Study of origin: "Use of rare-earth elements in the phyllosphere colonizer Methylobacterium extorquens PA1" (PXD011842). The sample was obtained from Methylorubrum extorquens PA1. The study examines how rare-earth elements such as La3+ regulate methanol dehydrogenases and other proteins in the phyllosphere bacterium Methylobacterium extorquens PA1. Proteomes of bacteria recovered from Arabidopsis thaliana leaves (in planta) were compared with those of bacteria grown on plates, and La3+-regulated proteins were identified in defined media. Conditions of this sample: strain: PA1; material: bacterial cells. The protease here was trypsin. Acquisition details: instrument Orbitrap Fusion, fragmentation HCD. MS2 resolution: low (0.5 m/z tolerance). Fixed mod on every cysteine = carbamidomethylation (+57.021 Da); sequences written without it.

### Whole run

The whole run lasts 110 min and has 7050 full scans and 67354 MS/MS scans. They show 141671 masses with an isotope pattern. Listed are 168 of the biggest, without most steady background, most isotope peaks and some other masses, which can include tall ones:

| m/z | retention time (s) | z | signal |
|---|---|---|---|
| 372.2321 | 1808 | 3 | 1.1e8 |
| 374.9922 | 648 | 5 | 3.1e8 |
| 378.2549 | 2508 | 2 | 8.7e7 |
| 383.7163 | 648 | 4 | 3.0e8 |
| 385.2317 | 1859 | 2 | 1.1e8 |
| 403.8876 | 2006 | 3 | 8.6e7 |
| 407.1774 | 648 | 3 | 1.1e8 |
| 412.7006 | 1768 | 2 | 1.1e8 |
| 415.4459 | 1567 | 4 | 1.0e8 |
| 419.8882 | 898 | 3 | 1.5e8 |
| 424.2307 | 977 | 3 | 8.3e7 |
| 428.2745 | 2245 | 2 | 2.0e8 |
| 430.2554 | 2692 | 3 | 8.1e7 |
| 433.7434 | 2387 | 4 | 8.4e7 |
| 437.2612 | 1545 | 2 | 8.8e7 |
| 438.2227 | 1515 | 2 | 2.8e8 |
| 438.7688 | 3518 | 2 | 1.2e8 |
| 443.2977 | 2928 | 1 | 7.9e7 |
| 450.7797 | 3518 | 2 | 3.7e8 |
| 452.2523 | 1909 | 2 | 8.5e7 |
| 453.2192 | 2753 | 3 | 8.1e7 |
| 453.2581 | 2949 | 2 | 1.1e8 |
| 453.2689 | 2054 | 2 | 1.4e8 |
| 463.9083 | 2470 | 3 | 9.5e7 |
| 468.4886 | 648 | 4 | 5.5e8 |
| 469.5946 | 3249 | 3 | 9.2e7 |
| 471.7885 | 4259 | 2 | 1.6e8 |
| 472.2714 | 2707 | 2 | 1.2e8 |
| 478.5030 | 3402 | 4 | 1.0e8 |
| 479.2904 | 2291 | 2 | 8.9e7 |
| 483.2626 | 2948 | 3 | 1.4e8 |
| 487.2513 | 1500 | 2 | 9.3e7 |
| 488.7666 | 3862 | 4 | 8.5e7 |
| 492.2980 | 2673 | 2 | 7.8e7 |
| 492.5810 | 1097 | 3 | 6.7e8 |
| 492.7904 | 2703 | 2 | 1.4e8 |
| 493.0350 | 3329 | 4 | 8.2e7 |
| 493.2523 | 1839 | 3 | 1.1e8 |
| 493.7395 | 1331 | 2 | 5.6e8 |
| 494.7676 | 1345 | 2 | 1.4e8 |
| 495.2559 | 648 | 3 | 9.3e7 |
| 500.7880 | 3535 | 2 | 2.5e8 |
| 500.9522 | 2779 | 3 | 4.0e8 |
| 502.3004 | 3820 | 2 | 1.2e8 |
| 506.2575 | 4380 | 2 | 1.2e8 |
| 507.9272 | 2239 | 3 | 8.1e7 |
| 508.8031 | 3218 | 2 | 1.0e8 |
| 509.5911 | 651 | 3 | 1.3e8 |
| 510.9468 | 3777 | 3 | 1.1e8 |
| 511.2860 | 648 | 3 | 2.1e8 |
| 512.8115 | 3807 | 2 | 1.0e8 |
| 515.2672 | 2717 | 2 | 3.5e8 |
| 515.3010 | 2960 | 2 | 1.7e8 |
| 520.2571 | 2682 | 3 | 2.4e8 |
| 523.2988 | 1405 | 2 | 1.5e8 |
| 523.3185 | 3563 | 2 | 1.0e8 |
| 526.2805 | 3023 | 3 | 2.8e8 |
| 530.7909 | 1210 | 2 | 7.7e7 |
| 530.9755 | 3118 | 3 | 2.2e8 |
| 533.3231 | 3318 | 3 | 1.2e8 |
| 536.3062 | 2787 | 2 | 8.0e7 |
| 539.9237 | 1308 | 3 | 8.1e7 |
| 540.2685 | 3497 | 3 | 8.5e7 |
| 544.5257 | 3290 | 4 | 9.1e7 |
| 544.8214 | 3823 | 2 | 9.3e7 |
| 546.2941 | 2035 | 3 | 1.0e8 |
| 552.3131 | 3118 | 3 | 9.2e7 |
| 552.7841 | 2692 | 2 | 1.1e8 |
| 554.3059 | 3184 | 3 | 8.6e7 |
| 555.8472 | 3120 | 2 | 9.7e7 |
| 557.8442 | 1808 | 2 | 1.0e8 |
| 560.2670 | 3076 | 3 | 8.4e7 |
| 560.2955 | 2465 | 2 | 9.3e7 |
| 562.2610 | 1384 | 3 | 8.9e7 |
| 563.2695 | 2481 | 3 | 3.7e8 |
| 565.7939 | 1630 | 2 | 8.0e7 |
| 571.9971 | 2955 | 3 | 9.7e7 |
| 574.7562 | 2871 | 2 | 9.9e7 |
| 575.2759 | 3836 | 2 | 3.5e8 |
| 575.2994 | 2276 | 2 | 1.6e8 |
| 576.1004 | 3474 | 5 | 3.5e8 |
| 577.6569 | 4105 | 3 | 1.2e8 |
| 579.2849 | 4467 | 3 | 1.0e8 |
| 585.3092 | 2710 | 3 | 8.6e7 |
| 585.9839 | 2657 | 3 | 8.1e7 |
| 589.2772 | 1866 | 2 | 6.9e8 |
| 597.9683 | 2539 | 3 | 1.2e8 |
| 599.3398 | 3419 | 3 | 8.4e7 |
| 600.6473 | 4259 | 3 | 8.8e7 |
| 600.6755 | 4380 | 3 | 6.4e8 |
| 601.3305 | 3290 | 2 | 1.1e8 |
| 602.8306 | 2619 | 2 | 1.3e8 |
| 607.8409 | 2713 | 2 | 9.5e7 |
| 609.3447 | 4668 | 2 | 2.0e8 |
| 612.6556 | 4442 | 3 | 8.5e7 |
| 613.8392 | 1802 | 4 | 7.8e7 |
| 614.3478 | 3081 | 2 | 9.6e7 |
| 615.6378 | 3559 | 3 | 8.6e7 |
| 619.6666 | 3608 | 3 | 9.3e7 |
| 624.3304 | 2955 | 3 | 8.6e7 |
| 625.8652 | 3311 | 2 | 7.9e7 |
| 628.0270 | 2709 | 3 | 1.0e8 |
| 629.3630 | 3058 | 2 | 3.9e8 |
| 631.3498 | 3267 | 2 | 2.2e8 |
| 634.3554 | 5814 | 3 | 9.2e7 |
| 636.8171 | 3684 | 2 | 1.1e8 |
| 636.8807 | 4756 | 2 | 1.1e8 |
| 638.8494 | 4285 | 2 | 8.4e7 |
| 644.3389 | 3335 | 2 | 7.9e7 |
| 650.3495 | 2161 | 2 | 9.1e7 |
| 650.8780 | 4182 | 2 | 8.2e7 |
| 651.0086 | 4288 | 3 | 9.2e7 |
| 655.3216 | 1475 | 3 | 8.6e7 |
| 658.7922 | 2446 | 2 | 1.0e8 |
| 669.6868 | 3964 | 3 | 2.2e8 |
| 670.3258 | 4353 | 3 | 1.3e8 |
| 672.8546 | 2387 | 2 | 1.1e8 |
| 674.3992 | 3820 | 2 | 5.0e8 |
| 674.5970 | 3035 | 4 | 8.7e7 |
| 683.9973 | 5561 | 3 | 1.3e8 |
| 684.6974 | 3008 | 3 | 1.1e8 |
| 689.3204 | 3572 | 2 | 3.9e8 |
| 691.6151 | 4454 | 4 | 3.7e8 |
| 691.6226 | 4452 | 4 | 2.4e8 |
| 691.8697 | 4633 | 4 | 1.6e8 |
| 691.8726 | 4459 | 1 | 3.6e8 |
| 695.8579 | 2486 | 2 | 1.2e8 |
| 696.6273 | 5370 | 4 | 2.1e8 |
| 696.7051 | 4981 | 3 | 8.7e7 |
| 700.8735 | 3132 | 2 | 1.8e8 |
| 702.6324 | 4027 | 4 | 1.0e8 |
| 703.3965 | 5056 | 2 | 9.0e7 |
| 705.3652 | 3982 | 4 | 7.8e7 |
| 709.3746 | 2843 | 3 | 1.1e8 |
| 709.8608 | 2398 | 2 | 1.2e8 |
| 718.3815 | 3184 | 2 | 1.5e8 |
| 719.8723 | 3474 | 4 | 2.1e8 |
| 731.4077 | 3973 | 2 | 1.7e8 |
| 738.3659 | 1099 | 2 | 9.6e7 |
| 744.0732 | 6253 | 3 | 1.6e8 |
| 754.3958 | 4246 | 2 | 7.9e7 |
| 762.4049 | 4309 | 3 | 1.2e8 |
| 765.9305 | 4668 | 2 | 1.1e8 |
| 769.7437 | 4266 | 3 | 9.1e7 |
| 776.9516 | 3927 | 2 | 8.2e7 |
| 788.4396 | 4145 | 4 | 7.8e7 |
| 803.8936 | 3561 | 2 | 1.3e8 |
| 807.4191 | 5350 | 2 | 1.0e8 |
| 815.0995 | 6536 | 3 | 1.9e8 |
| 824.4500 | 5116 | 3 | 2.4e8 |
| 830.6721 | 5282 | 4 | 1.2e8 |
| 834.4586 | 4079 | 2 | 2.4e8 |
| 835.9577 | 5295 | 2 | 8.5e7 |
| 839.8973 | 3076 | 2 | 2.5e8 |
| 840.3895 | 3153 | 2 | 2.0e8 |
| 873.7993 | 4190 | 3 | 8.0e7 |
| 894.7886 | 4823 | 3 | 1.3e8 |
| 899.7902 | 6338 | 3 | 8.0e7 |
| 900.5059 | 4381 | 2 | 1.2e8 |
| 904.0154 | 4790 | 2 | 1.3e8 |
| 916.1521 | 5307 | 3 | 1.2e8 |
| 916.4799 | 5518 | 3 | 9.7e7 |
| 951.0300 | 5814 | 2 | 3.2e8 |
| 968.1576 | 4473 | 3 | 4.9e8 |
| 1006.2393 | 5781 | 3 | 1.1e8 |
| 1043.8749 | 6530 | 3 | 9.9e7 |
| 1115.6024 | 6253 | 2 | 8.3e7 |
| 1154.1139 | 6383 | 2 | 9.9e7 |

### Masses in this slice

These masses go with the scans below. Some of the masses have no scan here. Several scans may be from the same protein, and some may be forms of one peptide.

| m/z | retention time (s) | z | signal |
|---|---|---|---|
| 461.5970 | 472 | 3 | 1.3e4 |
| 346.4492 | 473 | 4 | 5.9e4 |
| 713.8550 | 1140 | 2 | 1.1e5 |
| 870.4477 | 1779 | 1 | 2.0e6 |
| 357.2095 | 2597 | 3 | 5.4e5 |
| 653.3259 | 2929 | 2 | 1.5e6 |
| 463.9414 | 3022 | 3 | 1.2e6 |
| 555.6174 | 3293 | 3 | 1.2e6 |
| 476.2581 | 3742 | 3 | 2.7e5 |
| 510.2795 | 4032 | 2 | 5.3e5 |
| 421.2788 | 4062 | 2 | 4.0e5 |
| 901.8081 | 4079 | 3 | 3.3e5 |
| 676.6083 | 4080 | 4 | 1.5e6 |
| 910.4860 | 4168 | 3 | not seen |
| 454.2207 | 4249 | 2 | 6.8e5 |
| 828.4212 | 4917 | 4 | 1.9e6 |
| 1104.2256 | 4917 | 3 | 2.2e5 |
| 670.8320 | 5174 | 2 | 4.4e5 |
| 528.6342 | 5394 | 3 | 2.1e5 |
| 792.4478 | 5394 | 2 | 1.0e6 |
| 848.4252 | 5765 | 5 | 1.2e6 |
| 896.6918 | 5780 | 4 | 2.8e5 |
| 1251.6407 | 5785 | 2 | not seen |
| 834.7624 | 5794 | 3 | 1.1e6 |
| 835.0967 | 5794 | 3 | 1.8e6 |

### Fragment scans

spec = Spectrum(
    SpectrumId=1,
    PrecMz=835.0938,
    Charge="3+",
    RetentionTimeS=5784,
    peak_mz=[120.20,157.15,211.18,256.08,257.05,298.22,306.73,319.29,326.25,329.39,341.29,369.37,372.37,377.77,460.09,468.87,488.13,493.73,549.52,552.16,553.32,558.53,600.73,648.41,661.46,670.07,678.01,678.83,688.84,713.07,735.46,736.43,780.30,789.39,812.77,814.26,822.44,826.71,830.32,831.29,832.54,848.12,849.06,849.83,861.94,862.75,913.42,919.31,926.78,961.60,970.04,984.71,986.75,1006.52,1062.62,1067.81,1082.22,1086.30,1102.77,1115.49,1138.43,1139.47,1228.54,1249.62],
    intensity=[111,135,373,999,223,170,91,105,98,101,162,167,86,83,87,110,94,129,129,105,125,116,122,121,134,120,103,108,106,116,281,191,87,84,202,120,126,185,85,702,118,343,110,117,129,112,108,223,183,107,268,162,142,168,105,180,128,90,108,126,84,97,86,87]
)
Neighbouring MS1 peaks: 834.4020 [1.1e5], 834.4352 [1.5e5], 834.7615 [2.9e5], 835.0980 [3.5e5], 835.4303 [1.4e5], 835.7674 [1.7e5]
Candidate: AAIIPVTPFQQN(deam)CTLIWDDATK
Conf.: very low
Other contenders: AAIIPVTPFQQNCTLIWDDATK selected as M+1 [very low]; AAIIPVTPFQQ(deam)NCTLIWDDATK [very low]; AAIIPVTPFQ(deam)QNCTLIWDDATK [very low]
Source protein: Uncharacterized protein (BK022_23085, A0A1S1P4N7, Methylorubrum extorquens)
Peak annotations under the best match: b3 (256.08), y7 (848.12), y6 (735.46), y16^2+ (970.04), b4 (369.37), y5 (549.52), b7-18 (648.41), F immonium (120.20), y7 isotope (849.06), y8 (961.60), y3 (319.29), y9 (1062.62)

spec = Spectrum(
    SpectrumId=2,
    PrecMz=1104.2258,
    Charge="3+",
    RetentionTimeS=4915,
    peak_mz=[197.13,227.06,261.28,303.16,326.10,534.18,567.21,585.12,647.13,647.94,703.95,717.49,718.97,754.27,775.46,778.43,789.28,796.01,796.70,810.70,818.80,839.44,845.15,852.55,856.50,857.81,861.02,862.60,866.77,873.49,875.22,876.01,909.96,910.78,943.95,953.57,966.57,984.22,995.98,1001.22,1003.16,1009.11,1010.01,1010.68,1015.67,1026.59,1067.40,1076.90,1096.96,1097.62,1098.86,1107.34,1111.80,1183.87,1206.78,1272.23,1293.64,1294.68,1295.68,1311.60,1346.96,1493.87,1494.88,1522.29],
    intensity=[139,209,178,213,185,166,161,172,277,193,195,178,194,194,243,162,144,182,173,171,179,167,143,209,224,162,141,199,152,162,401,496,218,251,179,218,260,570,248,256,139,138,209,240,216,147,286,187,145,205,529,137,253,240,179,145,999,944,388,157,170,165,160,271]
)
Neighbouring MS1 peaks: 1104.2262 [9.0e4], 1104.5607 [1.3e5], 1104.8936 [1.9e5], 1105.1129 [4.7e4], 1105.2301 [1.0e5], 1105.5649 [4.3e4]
Candidate: LGVPVEGPHEADKFLLDSLPETGASYGIDGAR
Conf.: high
Source protein: Uncharacterized protein (BK022_23085, A0A1S1P4N7, Methylorubrum extorquens)
Peak annotations: y13 (1293.64), y13 isotope (1294.68), y11 (1067.40), y10 (966.57), b10 (1015.67), y3 (303.16), b19^2+ (1010.01), y15 (1493.87), y15 isotope (1494.88), b13-18 (1311.60)

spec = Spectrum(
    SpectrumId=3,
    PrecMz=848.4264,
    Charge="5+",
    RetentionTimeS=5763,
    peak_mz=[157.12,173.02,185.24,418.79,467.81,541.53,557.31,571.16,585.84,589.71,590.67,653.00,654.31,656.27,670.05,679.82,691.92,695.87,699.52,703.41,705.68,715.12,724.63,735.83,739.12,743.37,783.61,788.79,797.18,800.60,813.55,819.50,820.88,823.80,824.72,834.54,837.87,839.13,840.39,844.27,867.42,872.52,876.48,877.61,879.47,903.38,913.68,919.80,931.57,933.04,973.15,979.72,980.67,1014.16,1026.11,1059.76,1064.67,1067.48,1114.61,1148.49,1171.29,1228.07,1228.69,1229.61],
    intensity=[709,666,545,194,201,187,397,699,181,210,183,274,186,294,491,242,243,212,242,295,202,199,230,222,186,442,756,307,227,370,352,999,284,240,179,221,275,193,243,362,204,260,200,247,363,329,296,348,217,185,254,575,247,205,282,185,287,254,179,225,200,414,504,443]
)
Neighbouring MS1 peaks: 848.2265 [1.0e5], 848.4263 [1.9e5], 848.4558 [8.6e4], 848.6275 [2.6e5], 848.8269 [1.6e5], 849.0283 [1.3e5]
Candidate: AITPDRWLNEGETVTVGGLTFDIWHAPGHSPGSVVFMSR selected as M+1
Conf.: low
Source protein: Uncharacterized protein (BK022_23085, A0A1S1P4N7, Methylorubrum extorquens), if the peptide is right
Peak annotations: y23^3+ (819.50), y15^2+ (783.61), a2 or y1-18 (157.12), y9 (979.72), b2 (185.24), y20^3+ (743.37), y23^2+ (1228.07), b9 (1067.48), y9 isotope (980.67), b7 (840.39), b12^2+ (691.92), y16^2+ (876.48), y21^2+ (1171.29), y14^2+ (715.12), b6 (654.31), y17^2+ (933.04), y20^2+ (1114.61)

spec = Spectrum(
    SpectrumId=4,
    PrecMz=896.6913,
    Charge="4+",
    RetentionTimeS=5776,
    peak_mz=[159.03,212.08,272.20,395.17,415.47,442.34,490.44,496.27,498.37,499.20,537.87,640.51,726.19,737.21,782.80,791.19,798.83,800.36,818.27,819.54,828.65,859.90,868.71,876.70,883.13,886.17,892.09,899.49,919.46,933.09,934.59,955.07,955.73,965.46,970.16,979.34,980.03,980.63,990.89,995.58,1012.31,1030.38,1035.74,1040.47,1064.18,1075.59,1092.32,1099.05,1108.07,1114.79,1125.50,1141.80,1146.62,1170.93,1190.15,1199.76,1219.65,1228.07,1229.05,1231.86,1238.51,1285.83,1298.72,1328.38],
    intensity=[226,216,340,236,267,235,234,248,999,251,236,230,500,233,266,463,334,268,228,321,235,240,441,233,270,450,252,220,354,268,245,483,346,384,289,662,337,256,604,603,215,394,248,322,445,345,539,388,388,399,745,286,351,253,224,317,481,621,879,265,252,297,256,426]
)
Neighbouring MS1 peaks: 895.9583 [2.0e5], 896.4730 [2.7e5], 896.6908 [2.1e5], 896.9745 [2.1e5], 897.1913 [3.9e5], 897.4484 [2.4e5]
Candidate: WLNEGETVTVGGLTFDIWHAPGHSPGSVVFMSR
Conf.: high
Source protein: Uncharacterized protein (BK022_23085, A0A1S1P4N7, Methylorubrum extorquens)
Peak annotations: y9 (979.34), y23^2+ (1228.07), y18^2+ (990.89), y28^3+ (995.58), y25^3+ (886.17), y19^2+ (1064.18), y25^2+ (1328.38), y20^2+ (1114.79), b9 (1030.38), a2 (272.20), y22^2+ (1199.76), y22^3+ (800.36), y17^2+ (933.09), y21^2+ (1170.93), y9^2+ (490.44), y16^2+ (876.70), W immonium (159.03)

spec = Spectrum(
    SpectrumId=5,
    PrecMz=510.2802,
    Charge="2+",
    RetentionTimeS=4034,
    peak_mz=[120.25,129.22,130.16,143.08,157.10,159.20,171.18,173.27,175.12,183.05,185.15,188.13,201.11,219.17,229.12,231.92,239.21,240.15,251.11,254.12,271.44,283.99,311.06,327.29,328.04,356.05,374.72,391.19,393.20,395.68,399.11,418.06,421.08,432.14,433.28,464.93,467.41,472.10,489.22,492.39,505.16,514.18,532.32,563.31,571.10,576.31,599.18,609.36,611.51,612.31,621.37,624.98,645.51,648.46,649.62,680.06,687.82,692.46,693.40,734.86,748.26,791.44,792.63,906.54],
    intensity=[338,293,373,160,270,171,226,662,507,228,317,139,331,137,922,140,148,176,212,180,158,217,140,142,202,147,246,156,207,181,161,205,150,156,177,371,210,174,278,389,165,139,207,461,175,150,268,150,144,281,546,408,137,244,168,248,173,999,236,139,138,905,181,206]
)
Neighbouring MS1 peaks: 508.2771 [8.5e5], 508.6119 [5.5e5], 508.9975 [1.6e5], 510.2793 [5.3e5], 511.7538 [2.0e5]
Candidate: LDVAEVFAR
Conf.: very high
Source protein: Lactate utilization protein (KEC54_14750, A0AAX3W8V4, Methylorubrum extorquens)
Peak annotations: y6 (692.46), b2 (229.12), y7 (791.44), y5 (621.37), y1 (175.12), y4 (492.39), F immonium (120.25), a2 (201.11), y1-18 (157.10), y6 isotope (693.40), y3 (393.20), y8 (906.54), y7 isotope (792.63), b6-18 (609.36)

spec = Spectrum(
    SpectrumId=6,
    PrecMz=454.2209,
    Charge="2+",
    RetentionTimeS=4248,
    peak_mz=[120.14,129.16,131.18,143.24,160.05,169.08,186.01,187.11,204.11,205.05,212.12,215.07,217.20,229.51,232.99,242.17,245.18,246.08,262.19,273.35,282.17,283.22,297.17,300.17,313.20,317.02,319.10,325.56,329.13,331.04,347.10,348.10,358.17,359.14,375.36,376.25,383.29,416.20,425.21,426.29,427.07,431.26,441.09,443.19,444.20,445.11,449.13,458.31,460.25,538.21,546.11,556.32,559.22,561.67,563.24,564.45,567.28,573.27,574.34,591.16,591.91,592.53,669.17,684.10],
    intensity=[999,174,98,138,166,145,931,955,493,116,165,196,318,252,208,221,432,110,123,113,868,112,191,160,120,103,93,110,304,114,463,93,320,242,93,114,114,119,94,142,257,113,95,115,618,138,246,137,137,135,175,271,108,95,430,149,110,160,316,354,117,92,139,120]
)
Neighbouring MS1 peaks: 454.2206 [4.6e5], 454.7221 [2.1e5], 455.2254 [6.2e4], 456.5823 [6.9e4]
Candidate: MTNPFLQG
Conf.: moderate
Source protein: Uncharacterized protein (BK022_23085, A0A1S1P4N7, Methylorubrum extorquens), if the peptide is right
Peak annotations: F immonium (120.14), y2-18 (186.01), b4 (444.20), y2 (204.11), b3 (347.10), b5 (591.16), b3-18 (329.13), b2 (232.99), b2-18 (215.07), y3-17 (300.17), b5-18 (573.27), y3 (317.02), a3 (319.10)

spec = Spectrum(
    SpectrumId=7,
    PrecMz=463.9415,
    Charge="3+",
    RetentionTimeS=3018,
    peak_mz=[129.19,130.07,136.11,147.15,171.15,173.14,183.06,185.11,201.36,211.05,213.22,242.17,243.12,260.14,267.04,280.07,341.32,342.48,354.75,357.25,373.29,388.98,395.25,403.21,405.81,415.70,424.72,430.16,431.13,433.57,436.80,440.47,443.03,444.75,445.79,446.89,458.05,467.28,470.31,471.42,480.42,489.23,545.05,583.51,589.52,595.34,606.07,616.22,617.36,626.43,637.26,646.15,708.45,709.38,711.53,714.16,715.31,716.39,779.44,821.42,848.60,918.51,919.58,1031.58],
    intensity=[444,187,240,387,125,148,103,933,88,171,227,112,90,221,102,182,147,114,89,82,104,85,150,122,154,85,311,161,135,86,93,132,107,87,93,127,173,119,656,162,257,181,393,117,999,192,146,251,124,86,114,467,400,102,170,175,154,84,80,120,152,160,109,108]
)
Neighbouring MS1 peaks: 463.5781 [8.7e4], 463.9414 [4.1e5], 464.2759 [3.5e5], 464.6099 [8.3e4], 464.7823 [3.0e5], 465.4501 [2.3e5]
Candidate: VLAEEHQIPLLK
Conf.: very high
Source protein: Lactate utilization protein (KEC54_14750, A0AAX3W8V4, Methylorubrum extorquens)
Peak annotations: y10^2+ (589.52), a2 (185.11), y4 (470.31), y11^2+ (646.15), y1-18 (129.19), y9-18^2+ (545.05), y1 (147.15), y7^2+ (424.72), b2 (213.22), y2 (260.14), y8^2+ (489.23), p-18^3+ (458.05), y6 (711.53), y4 isotope (471.42), y7 (848.60), b4-18 or b7-18^2+ (395.25), y5 (583.51), y2-18 (242.17), y3 (373.29)

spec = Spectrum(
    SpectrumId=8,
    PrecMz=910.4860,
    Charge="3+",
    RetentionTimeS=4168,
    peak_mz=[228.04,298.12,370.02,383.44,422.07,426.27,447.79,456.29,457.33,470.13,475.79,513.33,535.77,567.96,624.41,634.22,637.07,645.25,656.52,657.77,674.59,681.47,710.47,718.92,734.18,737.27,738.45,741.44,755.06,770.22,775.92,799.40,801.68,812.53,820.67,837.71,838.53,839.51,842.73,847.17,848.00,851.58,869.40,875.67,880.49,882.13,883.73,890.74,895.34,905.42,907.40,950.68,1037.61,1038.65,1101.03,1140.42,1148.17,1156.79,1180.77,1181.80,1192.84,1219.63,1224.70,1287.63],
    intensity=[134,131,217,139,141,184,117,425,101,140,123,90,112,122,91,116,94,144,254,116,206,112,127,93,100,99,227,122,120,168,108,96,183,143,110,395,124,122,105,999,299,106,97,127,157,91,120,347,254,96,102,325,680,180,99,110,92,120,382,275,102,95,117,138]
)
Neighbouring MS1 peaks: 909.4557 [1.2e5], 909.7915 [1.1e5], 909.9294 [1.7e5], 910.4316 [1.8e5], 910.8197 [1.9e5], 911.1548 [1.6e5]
Candidate: ARNPEAVVISPGPCTPAEAGVSLPAIR
Conf.: very high
Source protein: Aminodeoxychorismate/anthranilate synthase component II (KEC54_22025, A0AAX3WC43, Methylorubrum extorquens)
Peak annotations: y17^2+ (847.17), b10 or b21^2+ (1037.61), y4 (456.29), b8 (837.71), y12 (1180.77), y18^2+ (890.74), b9 (950.68), y12 isotope (1181.80), y6 (656.52), b7 (738.45), b7^2+ (370.02), y15^2+ (770.22), b13^2+ (645.25), y8 (812.53), a7 (710.47), b8 isotope (838.53), b11^2+ (567.96), y9 (883.73), y4 isotope (457.33)

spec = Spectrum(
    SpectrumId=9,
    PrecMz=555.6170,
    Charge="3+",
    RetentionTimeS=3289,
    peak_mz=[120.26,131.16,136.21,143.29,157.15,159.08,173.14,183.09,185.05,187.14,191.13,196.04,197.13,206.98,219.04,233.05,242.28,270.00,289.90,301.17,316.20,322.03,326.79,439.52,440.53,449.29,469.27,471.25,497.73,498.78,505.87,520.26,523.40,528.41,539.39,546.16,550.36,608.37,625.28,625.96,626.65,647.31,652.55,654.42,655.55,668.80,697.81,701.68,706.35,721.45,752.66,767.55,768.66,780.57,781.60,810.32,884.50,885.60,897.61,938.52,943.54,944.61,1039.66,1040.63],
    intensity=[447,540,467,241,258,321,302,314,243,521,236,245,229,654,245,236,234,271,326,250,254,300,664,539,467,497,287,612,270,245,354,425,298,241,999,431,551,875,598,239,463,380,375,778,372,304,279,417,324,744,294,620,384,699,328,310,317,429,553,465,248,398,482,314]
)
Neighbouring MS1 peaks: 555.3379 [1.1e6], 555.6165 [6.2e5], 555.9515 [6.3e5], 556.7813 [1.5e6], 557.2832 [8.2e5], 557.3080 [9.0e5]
Candidate: SALGSPITQYTSHFR
Conf.: very high
Source protein: Lactate utilization protein (KEC54_14750, A0AAX3W8V4, Methylorubrum extorquens)
Peak annotations: y10^2+ (625.28), a2 (131.16), y8 (1039.66), Y immonium (136.21), y7 (938.52), F immonium (120.26), y4 (546.16), y8^2+ (520.26), y5 (647.31), b2 (159.08), y8 isotope (1040.63), y6 (810.32), y11^2+ (668.80), y2 (322.03), y12^2+ (697.81), y1-18 (157.15), y4-18 (528.41)

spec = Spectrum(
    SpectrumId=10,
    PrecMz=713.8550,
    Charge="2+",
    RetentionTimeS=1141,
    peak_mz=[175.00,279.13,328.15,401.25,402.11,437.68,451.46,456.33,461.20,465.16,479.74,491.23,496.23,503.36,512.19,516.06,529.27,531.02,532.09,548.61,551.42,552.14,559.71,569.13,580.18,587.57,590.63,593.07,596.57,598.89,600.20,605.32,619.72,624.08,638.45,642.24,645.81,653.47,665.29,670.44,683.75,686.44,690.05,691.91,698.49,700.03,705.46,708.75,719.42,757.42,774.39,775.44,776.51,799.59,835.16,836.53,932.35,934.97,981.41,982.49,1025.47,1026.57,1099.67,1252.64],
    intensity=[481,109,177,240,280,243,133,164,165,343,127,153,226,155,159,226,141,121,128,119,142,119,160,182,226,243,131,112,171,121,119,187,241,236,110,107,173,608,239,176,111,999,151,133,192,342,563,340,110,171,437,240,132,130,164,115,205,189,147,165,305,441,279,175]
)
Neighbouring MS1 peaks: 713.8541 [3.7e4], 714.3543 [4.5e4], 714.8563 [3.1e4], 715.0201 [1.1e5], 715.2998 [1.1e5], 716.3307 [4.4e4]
Candidate: GNRPIDQAEAAER
Conf.: high
Source protein: Lactate utilization protein (KEC54_14750, A0AAX3W8V4, Methylorubrum extorquens)
Peak annotations: b6 (653.47), y1 (175.00), y7 (774.39), y10 (1099.67), y7 isotope (775.44), b3 (328.15), b12 (1252.64), y7-17 (757.42), b9 (981.41)

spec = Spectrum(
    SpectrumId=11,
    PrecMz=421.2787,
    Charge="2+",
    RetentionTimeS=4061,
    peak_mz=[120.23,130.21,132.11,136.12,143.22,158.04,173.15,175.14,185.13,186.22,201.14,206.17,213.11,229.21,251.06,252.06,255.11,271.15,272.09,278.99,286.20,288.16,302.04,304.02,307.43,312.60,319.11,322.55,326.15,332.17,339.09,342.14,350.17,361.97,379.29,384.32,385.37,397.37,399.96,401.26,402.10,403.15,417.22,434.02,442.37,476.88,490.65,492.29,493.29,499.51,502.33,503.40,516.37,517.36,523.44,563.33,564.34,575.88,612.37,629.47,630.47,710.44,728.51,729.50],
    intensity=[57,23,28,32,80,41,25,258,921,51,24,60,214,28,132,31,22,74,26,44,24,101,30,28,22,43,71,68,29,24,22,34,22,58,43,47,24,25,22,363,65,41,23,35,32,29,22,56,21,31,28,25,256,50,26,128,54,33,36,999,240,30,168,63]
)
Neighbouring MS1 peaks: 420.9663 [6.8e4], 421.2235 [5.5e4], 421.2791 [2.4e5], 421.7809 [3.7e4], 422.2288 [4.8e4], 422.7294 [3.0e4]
Candidate: IVLDILR
Conf.: very high
Source protein: Lactate utilization protein (KEC54_14750, A0AAX3W8V4, Methylorubrum extorquens)
Peak annotations: y5 (629.47), a2 (185.13), y3 (401.26), y1 (175.14), y4 (516.37), y5 isotope (630.47), b2 (213.11), y6 (728.51), y2 (288.16), y2-17 (271.15), y3 isotope (402.10), y6 isotope (729.50), y4 isotope (517.36), y3-17 (384.32), y5-17 (612.37), y6-18 (710.44)

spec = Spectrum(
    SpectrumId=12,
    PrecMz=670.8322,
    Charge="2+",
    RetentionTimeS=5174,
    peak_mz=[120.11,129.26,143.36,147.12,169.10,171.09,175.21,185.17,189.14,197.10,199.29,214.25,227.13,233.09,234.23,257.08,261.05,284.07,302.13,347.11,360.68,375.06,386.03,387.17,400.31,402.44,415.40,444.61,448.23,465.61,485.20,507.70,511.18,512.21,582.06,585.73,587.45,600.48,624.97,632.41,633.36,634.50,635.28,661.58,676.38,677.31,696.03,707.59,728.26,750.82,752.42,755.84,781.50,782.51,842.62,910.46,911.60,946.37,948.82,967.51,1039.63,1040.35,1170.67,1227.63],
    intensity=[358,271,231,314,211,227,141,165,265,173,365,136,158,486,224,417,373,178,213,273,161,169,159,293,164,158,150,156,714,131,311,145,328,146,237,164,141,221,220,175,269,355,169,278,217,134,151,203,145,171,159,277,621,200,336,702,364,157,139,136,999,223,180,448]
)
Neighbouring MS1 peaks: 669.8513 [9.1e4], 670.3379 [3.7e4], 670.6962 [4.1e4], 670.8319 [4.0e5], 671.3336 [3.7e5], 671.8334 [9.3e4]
Candidate: LGMEEFWTSLK
Conf.: very high
Source protein: Lactate utilization protein (KEC54_14750, A0AAX3W8V4, Methylorubrum extorquens)
Peak annotations: y8 (1039.63), y4 (448.23), y7 (910.46), y6 (781.50), y10 (1227.63), y7 isotope (911.60), F immonium (120.11), y5 (634.50), y1 (147.12), y3 (347.11), y1-18 (129.26), b2 (171.09), b3 (302.13), y6 isotope (782.51), y9 (1170.67), b3-18 (284.07), y9^2+ (585.73)

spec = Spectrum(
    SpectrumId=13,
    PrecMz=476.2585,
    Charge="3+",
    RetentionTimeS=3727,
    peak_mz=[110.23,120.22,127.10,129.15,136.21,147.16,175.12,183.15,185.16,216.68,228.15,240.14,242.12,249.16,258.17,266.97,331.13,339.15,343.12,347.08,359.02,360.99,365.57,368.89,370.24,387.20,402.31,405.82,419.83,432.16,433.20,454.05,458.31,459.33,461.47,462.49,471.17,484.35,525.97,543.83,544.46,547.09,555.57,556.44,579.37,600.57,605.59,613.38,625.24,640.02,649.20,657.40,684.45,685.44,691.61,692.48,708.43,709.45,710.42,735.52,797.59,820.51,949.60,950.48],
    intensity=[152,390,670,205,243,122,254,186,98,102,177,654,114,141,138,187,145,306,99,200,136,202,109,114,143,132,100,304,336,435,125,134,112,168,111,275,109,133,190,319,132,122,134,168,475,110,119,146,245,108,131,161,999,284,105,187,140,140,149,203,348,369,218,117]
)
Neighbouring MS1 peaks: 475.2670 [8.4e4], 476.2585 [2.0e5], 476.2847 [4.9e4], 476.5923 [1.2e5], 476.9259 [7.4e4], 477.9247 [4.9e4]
Candidate: INIHEQIFAWR
Conf.: very high
Source protein: a variant or close relative of Lactate utilization protein (KEC54_14750, A0AAX3W8V4, Methylorubrum extorquens)
Peak annotations: b4^2+ (240.14), y4 (579.37), y3 (432.16), F immonium (120.22), y6 (820.51), y8^2+ (543.83), y1 (175.12), y7 (949.60), b6 (735.52), y5^2+ (347.08), y5 (692.48), b2 (228.15), y10^2+ (657.40), H immonium (110.23), y3 isotope (433.20), y7 isotope (950.48), y9^2+ (600.57)

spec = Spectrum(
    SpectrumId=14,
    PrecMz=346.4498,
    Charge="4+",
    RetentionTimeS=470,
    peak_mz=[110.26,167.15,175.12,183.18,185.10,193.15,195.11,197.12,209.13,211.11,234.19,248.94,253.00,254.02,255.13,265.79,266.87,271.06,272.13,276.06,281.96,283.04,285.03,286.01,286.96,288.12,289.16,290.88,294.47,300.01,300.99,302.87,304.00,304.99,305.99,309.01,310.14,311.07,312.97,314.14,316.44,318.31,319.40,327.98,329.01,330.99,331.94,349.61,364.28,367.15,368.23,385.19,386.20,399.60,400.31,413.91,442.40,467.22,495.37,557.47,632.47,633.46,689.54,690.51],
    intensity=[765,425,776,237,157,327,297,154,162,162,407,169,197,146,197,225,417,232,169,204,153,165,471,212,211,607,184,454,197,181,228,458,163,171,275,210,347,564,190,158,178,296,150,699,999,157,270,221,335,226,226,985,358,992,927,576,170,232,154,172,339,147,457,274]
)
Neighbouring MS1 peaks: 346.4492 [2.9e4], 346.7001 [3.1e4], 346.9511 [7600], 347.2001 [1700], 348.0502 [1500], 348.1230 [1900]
Candidate: AGRPLHGHATPIR
Conf.: high
Source protein: Aminodeoxychorismate/anthranilate synthase component II (KEC54_22025, A0AAX3WC43, Methylorubrum extorquens)
Peak annotations: y3 (385.19), y1 (175.12), H immonium (110.26), y2 (288.12), b8^2+ (413.91), b3 (285.03), b7 (689.54), y3 isotope (386.20), b6 (632.47), y5 (557.47), b5 (495.37), b6 isotope (633.46)

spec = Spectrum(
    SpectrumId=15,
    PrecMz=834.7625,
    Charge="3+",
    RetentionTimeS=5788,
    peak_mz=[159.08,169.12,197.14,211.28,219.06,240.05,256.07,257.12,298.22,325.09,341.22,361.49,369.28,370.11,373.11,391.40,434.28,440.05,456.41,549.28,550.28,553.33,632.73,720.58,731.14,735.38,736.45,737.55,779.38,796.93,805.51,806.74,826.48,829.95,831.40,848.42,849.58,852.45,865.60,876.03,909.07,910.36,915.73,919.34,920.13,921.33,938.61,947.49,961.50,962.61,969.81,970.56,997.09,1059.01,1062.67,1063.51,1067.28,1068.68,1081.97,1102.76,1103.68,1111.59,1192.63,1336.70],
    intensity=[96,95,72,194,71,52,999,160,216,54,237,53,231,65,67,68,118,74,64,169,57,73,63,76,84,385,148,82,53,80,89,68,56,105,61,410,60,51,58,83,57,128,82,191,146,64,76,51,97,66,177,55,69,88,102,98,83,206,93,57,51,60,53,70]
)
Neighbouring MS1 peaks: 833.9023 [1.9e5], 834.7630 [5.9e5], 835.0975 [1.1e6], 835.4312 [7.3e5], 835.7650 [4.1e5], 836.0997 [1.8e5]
Candidate: AAIIPVTPFQQNCTLIWDDATK
Conf.: very high
Source protein: Uncharacterized protein (BK022_23085, A0A1S1P4N7, Methylorubrum extorquens)
Peak annotations: b3 (256.07), y7 (848.42), y6 (735.38), b4 (369.28), y15^2+ (919.34), y16^2+ (969.81), y5 (549.28), y6 isotope (736.45), y4 (434.28), y9 (1062.67), y8 (961.50), W immonium (159.08), y18-17^2+ or y18-18^2+ (1059.01), y13^2+ (796.93), y11 (1336.70), y8 isotope (962.61), b4 isotope (370.11), y7-17 (831.40), y7 isotope (849.58), y5 isotope (550.28)

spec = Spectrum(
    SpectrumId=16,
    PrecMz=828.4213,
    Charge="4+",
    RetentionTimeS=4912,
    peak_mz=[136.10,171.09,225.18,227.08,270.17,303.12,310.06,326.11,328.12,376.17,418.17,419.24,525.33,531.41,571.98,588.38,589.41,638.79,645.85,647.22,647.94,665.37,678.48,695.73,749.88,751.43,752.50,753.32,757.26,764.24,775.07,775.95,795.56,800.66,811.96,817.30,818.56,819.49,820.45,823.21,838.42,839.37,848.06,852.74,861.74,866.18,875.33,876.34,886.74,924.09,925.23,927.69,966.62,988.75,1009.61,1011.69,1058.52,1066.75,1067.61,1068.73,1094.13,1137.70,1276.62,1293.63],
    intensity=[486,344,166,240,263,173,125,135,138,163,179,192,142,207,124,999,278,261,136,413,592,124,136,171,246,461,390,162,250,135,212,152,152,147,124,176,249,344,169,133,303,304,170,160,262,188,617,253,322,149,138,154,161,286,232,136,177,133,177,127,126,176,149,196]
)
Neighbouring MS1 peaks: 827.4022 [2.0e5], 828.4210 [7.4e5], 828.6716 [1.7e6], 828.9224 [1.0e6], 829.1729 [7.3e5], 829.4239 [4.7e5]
The same neutral mass as scan 2, at another charge and at about the same time. The peaks in common include scan 2's b19^2+, y3, y10, y11 and y13.
Candidate: LGVPVEGPHEADKFLLDSLPETGASYGIDGAR
Conf.: very high
Source protein: Uncharacterized protein (BK022_23085, A0A1S1P4N7, Methylorubrum extorquens)
Peak annotations: y6 (588.38), Y immonium (136.10), y7 (751.43), b2 (171.09), b9 (886.74), y8 (838.42), y6 isotope (589.41), b3 (270.17), y17^2+ (861.74), b19^2+ (1009.61), y5 (531.41), y13 (1293.63), y4 (418.17), b20^2+ or a11 (1058.52), y11 (1067.61), y3 (303.12), y10 (966.62), b27^3+ (927.69), y13-17 (1276.62), y31^3+ (1066.75), y11 isotope (1068.73), b13^2+ (665.37)

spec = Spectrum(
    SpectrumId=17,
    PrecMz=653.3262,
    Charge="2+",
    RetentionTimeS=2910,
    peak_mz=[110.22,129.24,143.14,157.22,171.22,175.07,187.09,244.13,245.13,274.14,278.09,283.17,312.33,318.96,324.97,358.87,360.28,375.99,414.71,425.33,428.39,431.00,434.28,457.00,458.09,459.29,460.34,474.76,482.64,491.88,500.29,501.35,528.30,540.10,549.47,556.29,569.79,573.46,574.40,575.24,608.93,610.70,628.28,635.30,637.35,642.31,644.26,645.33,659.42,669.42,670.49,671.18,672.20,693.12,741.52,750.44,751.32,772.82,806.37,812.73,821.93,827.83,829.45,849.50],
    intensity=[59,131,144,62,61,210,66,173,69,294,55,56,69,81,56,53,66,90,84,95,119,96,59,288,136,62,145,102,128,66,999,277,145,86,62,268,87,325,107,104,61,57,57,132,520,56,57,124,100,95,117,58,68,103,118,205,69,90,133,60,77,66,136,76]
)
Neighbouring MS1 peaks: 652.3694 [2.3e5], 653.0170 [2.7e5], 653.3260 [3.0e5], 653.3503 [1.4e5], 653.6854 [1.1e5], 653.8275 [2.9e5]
Candidate: (pyro)-QTEDVLHPEVR
Conf.: very high
Source protein: Lactate utilization protein (KEC54_14750, A0AAX3W8V4, Methylorubrum extorquens)
Peak annotations: y4 (500.29), y5 (637.35), y2 (274.14), y4 isotope (501.35), b5 (556.29), y1 (175.07), y6 (750.44), b7 (806.37), y7^2+ (425.33), b6 (669.42), y6^2+ (375.99), y7 (849.50), y6 isotope (751.32), H immonium (110.22)

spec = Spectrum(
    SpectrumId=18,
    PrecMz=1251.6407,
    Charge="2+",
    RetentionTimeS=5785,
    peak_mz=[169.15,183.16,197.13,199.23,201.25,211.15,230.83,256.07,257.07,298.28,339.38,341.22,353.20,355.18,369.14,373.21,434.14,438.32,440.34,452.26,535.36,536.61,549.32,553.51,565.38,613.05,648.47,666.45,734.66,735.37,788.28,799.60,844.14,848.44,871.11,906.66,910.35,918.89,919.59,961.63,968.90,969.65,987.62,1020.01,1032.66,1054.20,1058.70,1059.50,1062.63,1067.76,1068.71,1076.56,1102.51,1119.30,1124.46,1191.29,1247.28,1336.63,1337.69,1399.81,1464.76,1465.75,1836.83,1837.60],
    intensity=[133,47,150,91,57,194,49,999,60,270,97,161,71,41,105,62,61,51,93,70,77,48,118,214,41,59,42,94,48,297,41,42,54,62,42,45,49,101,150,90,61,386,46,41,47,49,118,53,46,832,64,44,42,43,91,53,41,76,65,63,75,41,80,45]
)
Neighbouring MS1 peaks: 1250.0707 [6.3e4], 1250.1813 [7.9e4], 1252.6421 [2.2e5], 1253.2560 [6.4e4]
The same neutral mass as scan 15, in a different charge state and at about the same time. Recurring here: that scan's y5, y6, y7, y8, y9, y11, y15^2+ and y16^2+.
Candidate: AAIIPVTPFQQNCTLIWDDATK
Conf.: very high
Source protein: Uncharacterized protein (BK022_23085, A0A1S1P4N7, Methylorubrum extorquens)
Peak annotations: b3 (256.07), y18^2+ (1067.76), y16^2+ (969.65), y6 (735.37), a4 (341.22), y5 (549.32), y18-18^2+ (1058.70), b4 (369.14), y15^2+ (918.89), b7 (666.45), y19^2+ (1124.46), y8 (961.63), y15 (1836.83), y11 (1336.63), y12 (1464.76), y11 isotope (1337.69), y7 (848.44), y4 (434.14), a5 (438.32), y9 (1062.63), b7-18 (648.47), y12 isotope (1465.75), b6 (565.38)

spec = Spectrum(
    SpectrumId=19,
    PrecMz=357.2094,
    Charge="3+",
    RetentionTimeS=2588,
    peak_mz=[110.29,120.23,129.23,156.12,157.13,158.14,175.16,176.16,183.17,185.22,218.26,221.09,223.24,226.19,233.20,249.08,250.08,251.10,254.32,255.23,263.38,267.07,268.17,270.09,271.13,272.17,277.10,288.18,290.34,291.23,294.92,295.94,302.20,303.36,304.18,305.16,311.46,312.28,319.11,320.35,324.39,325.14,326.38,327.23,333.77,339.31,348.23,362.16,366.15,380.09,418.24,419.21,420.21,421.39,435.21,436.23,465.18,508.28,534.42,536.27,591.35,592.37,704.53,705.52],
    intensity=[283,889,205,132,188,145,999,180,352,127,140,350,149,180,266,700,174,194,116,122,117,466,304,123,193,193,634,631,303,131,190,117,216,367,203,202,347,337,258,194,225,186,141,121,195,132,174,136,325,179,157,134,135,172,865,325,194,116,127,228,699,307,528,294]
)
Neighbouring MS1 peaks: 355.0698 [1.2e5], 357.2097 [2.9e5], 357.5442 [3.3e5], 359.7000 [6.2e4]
Candidate: VEHLGVFIR
Conf.: very high
Source protein: Lactate utilization protein (KEC54_14750, A0AAX3W8V4, Methylorubrum extorquens)
Peak annotations: y1 (175.16), F immonium (120.23), y3 (435.21), y5 (591.35), y2 (288.18), y6 (704.53), b3 (366.15), y3 isotope (436.23), y5 isotope (592.37), y6 isotope (705.52), b5 (536.27), y2-17 (271.13), y1-18 (157.13), y7^2+ (421.39), y3-17 (418.24), y3^2+ (218.26), y4 (534.42)

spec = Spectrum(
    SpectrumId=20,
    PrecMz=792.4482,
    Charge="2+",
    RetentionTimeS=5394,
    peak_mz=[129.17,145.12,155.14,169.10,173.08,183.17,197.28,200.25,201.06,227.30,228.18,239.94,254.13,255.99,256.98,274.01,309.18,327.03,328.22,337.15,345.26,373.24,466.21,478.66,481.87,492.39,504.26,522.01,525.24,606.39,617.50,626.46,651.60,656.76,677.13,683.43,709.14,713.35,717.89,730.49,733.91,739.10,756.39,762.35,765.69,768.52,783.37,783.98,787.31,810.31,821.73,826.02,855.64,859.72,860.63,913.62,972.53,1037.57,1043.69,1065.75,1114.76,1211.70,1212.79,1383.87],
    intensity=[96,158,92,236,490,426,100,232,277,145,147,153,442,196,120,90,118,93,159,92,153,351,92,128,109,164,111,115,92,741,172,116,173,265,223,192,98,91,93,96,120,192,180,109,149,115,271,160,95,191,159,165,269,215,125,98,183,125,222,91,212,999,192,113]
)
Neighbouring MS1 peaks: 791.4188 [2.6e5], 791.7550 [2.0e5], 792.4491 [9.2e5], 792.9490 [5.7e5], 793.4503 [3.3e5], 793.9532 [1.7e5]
Candidate: VTATPAALELIDELK
Conf.: very high
Source protein: Acetaldehyde dehydrogenase (BK022_09705, A0A1S1P837, Methylorubrum extorquens)
Peak annotations: y11 (1211.70), y11^2+ (606.39), a2 (173.08), b3-18 (254.13), b2-18 (183.17), b4 (373.24), b2 (201.06), p-18^2+ (783.37), y9 (1043.69), y7 (859.72), y10 (1114.76), y11 isotope (1212.79), y8 (972.53), y5 (617.50), a4 (345.26), y7 isotope (860.63), y13 (1383.87), y4 (504.26), y1-18 (129.17), y6 (730.49)

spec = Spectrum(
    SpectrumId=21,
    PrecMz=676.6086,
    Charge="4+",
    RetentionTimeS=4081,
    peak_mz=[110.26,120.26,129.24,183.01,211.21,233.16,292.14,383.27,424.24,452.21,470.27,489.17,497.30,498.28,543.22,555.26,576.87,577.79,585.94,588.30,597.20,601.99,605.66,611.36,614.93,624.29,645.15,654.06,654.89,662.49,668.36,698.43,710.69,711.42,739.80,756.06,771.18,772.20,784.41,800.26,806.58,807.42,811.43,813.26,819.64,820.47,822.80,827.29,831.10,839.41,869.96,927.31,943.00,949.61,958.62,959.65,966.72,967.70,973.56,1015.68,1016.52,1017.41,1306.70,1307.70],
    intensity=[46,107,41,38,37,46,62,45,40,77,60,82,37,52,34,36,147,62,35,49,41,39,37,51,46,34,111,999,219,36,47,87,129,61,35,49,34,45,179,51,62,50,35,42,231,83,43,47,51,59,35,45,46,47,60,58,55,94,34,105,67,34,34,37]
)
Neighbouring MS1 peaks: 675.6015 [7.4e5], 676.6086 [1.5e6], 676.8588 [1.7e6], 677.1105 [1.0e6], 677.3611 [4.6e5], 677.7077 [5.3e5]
Candidate: EKVLPLGDDVAFIPGHGPTGTLGQER
Conf.: very high
Source protein: Uncharacterized protein (BK022_23085, A0A1S1P4N7, Methylorubrum extorquens)
Peak annotations: y13^2+ (654.06), y16^2+ (819.64), y11^2+ or b17-18^3+ (576.87), y14^2+ (710.69), y13-18^2+ (645.15), F immonium (120.26), y10 (1015.68), b9 (967.70), y4 (489.17), y10 isotope (1016.52), y9 (958.62), b4 (470.27), b9-18 (949.61), H immonium (110.26), b6-18 (662.49), y13 (1306.70)

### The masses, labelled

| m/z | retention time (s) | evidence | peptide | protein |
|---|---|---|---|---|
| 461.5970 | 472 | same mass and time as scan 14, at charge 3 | AGRPLHGHATPIR | Aminodeoxychorismate/anthranilate synthase component II (A0AAX3WC43) |
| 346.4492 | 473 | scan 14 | AGRPLHGHATPIR | Aminodeoxychorismate/anthranilate synthase component II (A0AAX3WC43) |
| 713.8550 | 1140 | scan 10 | GNRPIDQAEAAER | Lactate utilization protein (A0AAX3W8V4) |
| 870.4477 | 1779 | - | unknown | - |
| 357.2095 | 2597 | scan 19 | VEHLGVFIR | Lactate utilization protein (A0AAX3W8V4) |
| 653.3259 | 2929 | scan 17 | (pyro)-QTEDVLHPEVR | Lactate utilization protein (A0AAX3W8V4) |
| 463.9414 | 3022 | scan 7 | VLAEEHQIPLLK | Lactate utilization protein (A0AAX3W8V4) |
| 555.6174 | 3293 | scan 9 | SALGSPITQYTSHFR | Lactate utilization protein (A0AAX3W8V4) |
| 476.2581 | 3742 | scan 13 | INIHEQIFAWR | a variant or close relative of Lactate utilization protein (A0AAX3W8V4) |
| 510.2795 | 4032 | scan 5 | LDVAEVFAR | Lactate utilization protein (A0AAX3W8V4) |
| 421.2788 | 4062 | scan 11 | IVLDILR | Lactate utilization protein (A0AAX3W8V4) |
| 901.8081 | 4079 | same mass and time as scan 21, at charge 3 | EKVLPLGDDVAFIPGHGPTGTLGQER | Uncharacterized protein (A0A1S1P4N7) |
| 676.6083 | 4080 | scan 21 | EKVLPLGDDVAFIPGHGPTGTLGQER | Uncharacterized protein (A0A1S1P4N7) |
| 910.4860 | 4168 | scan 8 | ARNPEAVVISPGPCTPAEAGVSLPAIR | Aminodeoxychorismate/anthranilate synthase component II (A0AAX3WC43) |
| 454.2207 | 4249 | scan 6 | MTNPFLQG (uncertain) | Uncharacterized protein (A0A1S1P4N7), if the peptide is right |
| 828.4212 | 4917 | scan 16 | LGVPVEGPHEADKFLLDSLPETGASYGIDGAR | Uncharacterized protein (A0A1S1P4N7) |
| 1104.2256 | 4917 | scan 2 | LGVPVEGPHEADKFLLDSLPETGASYGIDGAR | Uncharacterized protein (A0A1S1P4N7) |
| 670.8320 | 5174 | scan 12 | LGMEEFWTSLK | Lactate utilization protein (A0AAX3W8V4) |
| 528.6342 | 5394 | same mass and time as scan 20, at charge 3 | VTATPAALELIDELK | Acetaldehyde dehydrogenase (A0A1S1P837) |
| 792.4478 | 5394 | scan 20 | VTATPAALELIDELK | Acetaldehyde dehydrogenase (A0A1S1P837) |
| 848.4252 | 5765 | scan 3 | AITPDRWLNEGETVTVGGLTFDIWHAPGHSPGSVVFMSR selected as M+1 (only a guess) | Uncharacterized protein (A0A1S1P4N7), if the peptide is right |
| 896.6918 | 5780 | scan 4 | WLNEGETVTVGGLTFDIWHAPGHSPGSVVFMSR | Uncharacterized protein (A0A1S1P4N7) |
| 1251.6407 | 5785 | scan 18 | AAIIPVTPFQQNCTLIWDDATK | Uncharacterized protein (A0A1S1P4N7) |
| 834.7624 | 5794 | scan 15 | AAIIPVTPFQQNCTLIWDDATK | Uncharacterized protein (A0A1S1P4N7) |
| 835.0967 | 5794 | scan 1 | AAIIPVTPFQQN(deam)CTLIWDDATK (modification uncertain) | Uncharacterized protein (A0A1S1P4N7) |

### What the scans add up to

- Scans 1, 2, 4, 15, 16, 18 and 21: 4 peptides of Uncharacterized protein (BK022_23085, A0A1S1P4N7, Methylorubrum extorquens). These scans cover residues 7-28, 76-107, 114-146 and 181-206 of its 214 residues. Scans 3 and 6 may belong here too.
- Scans 5, 7, 9, 10, 11, 12, 13, 17 and 19: 9 peptides of Lactate utilization protein (KEC54_14750, A0AAX3W8V4, Methylorubrum extorquens) or of its close relatives.
- Scans 8 and 14: 2 peptides of Aminodeoxychorismate/anthranilate synthase component II (KEC54_22025, A0AAX3WC43, Methylorubrum extorquens). These scans cover residues 41-67 and 96-108 of its 209 residues.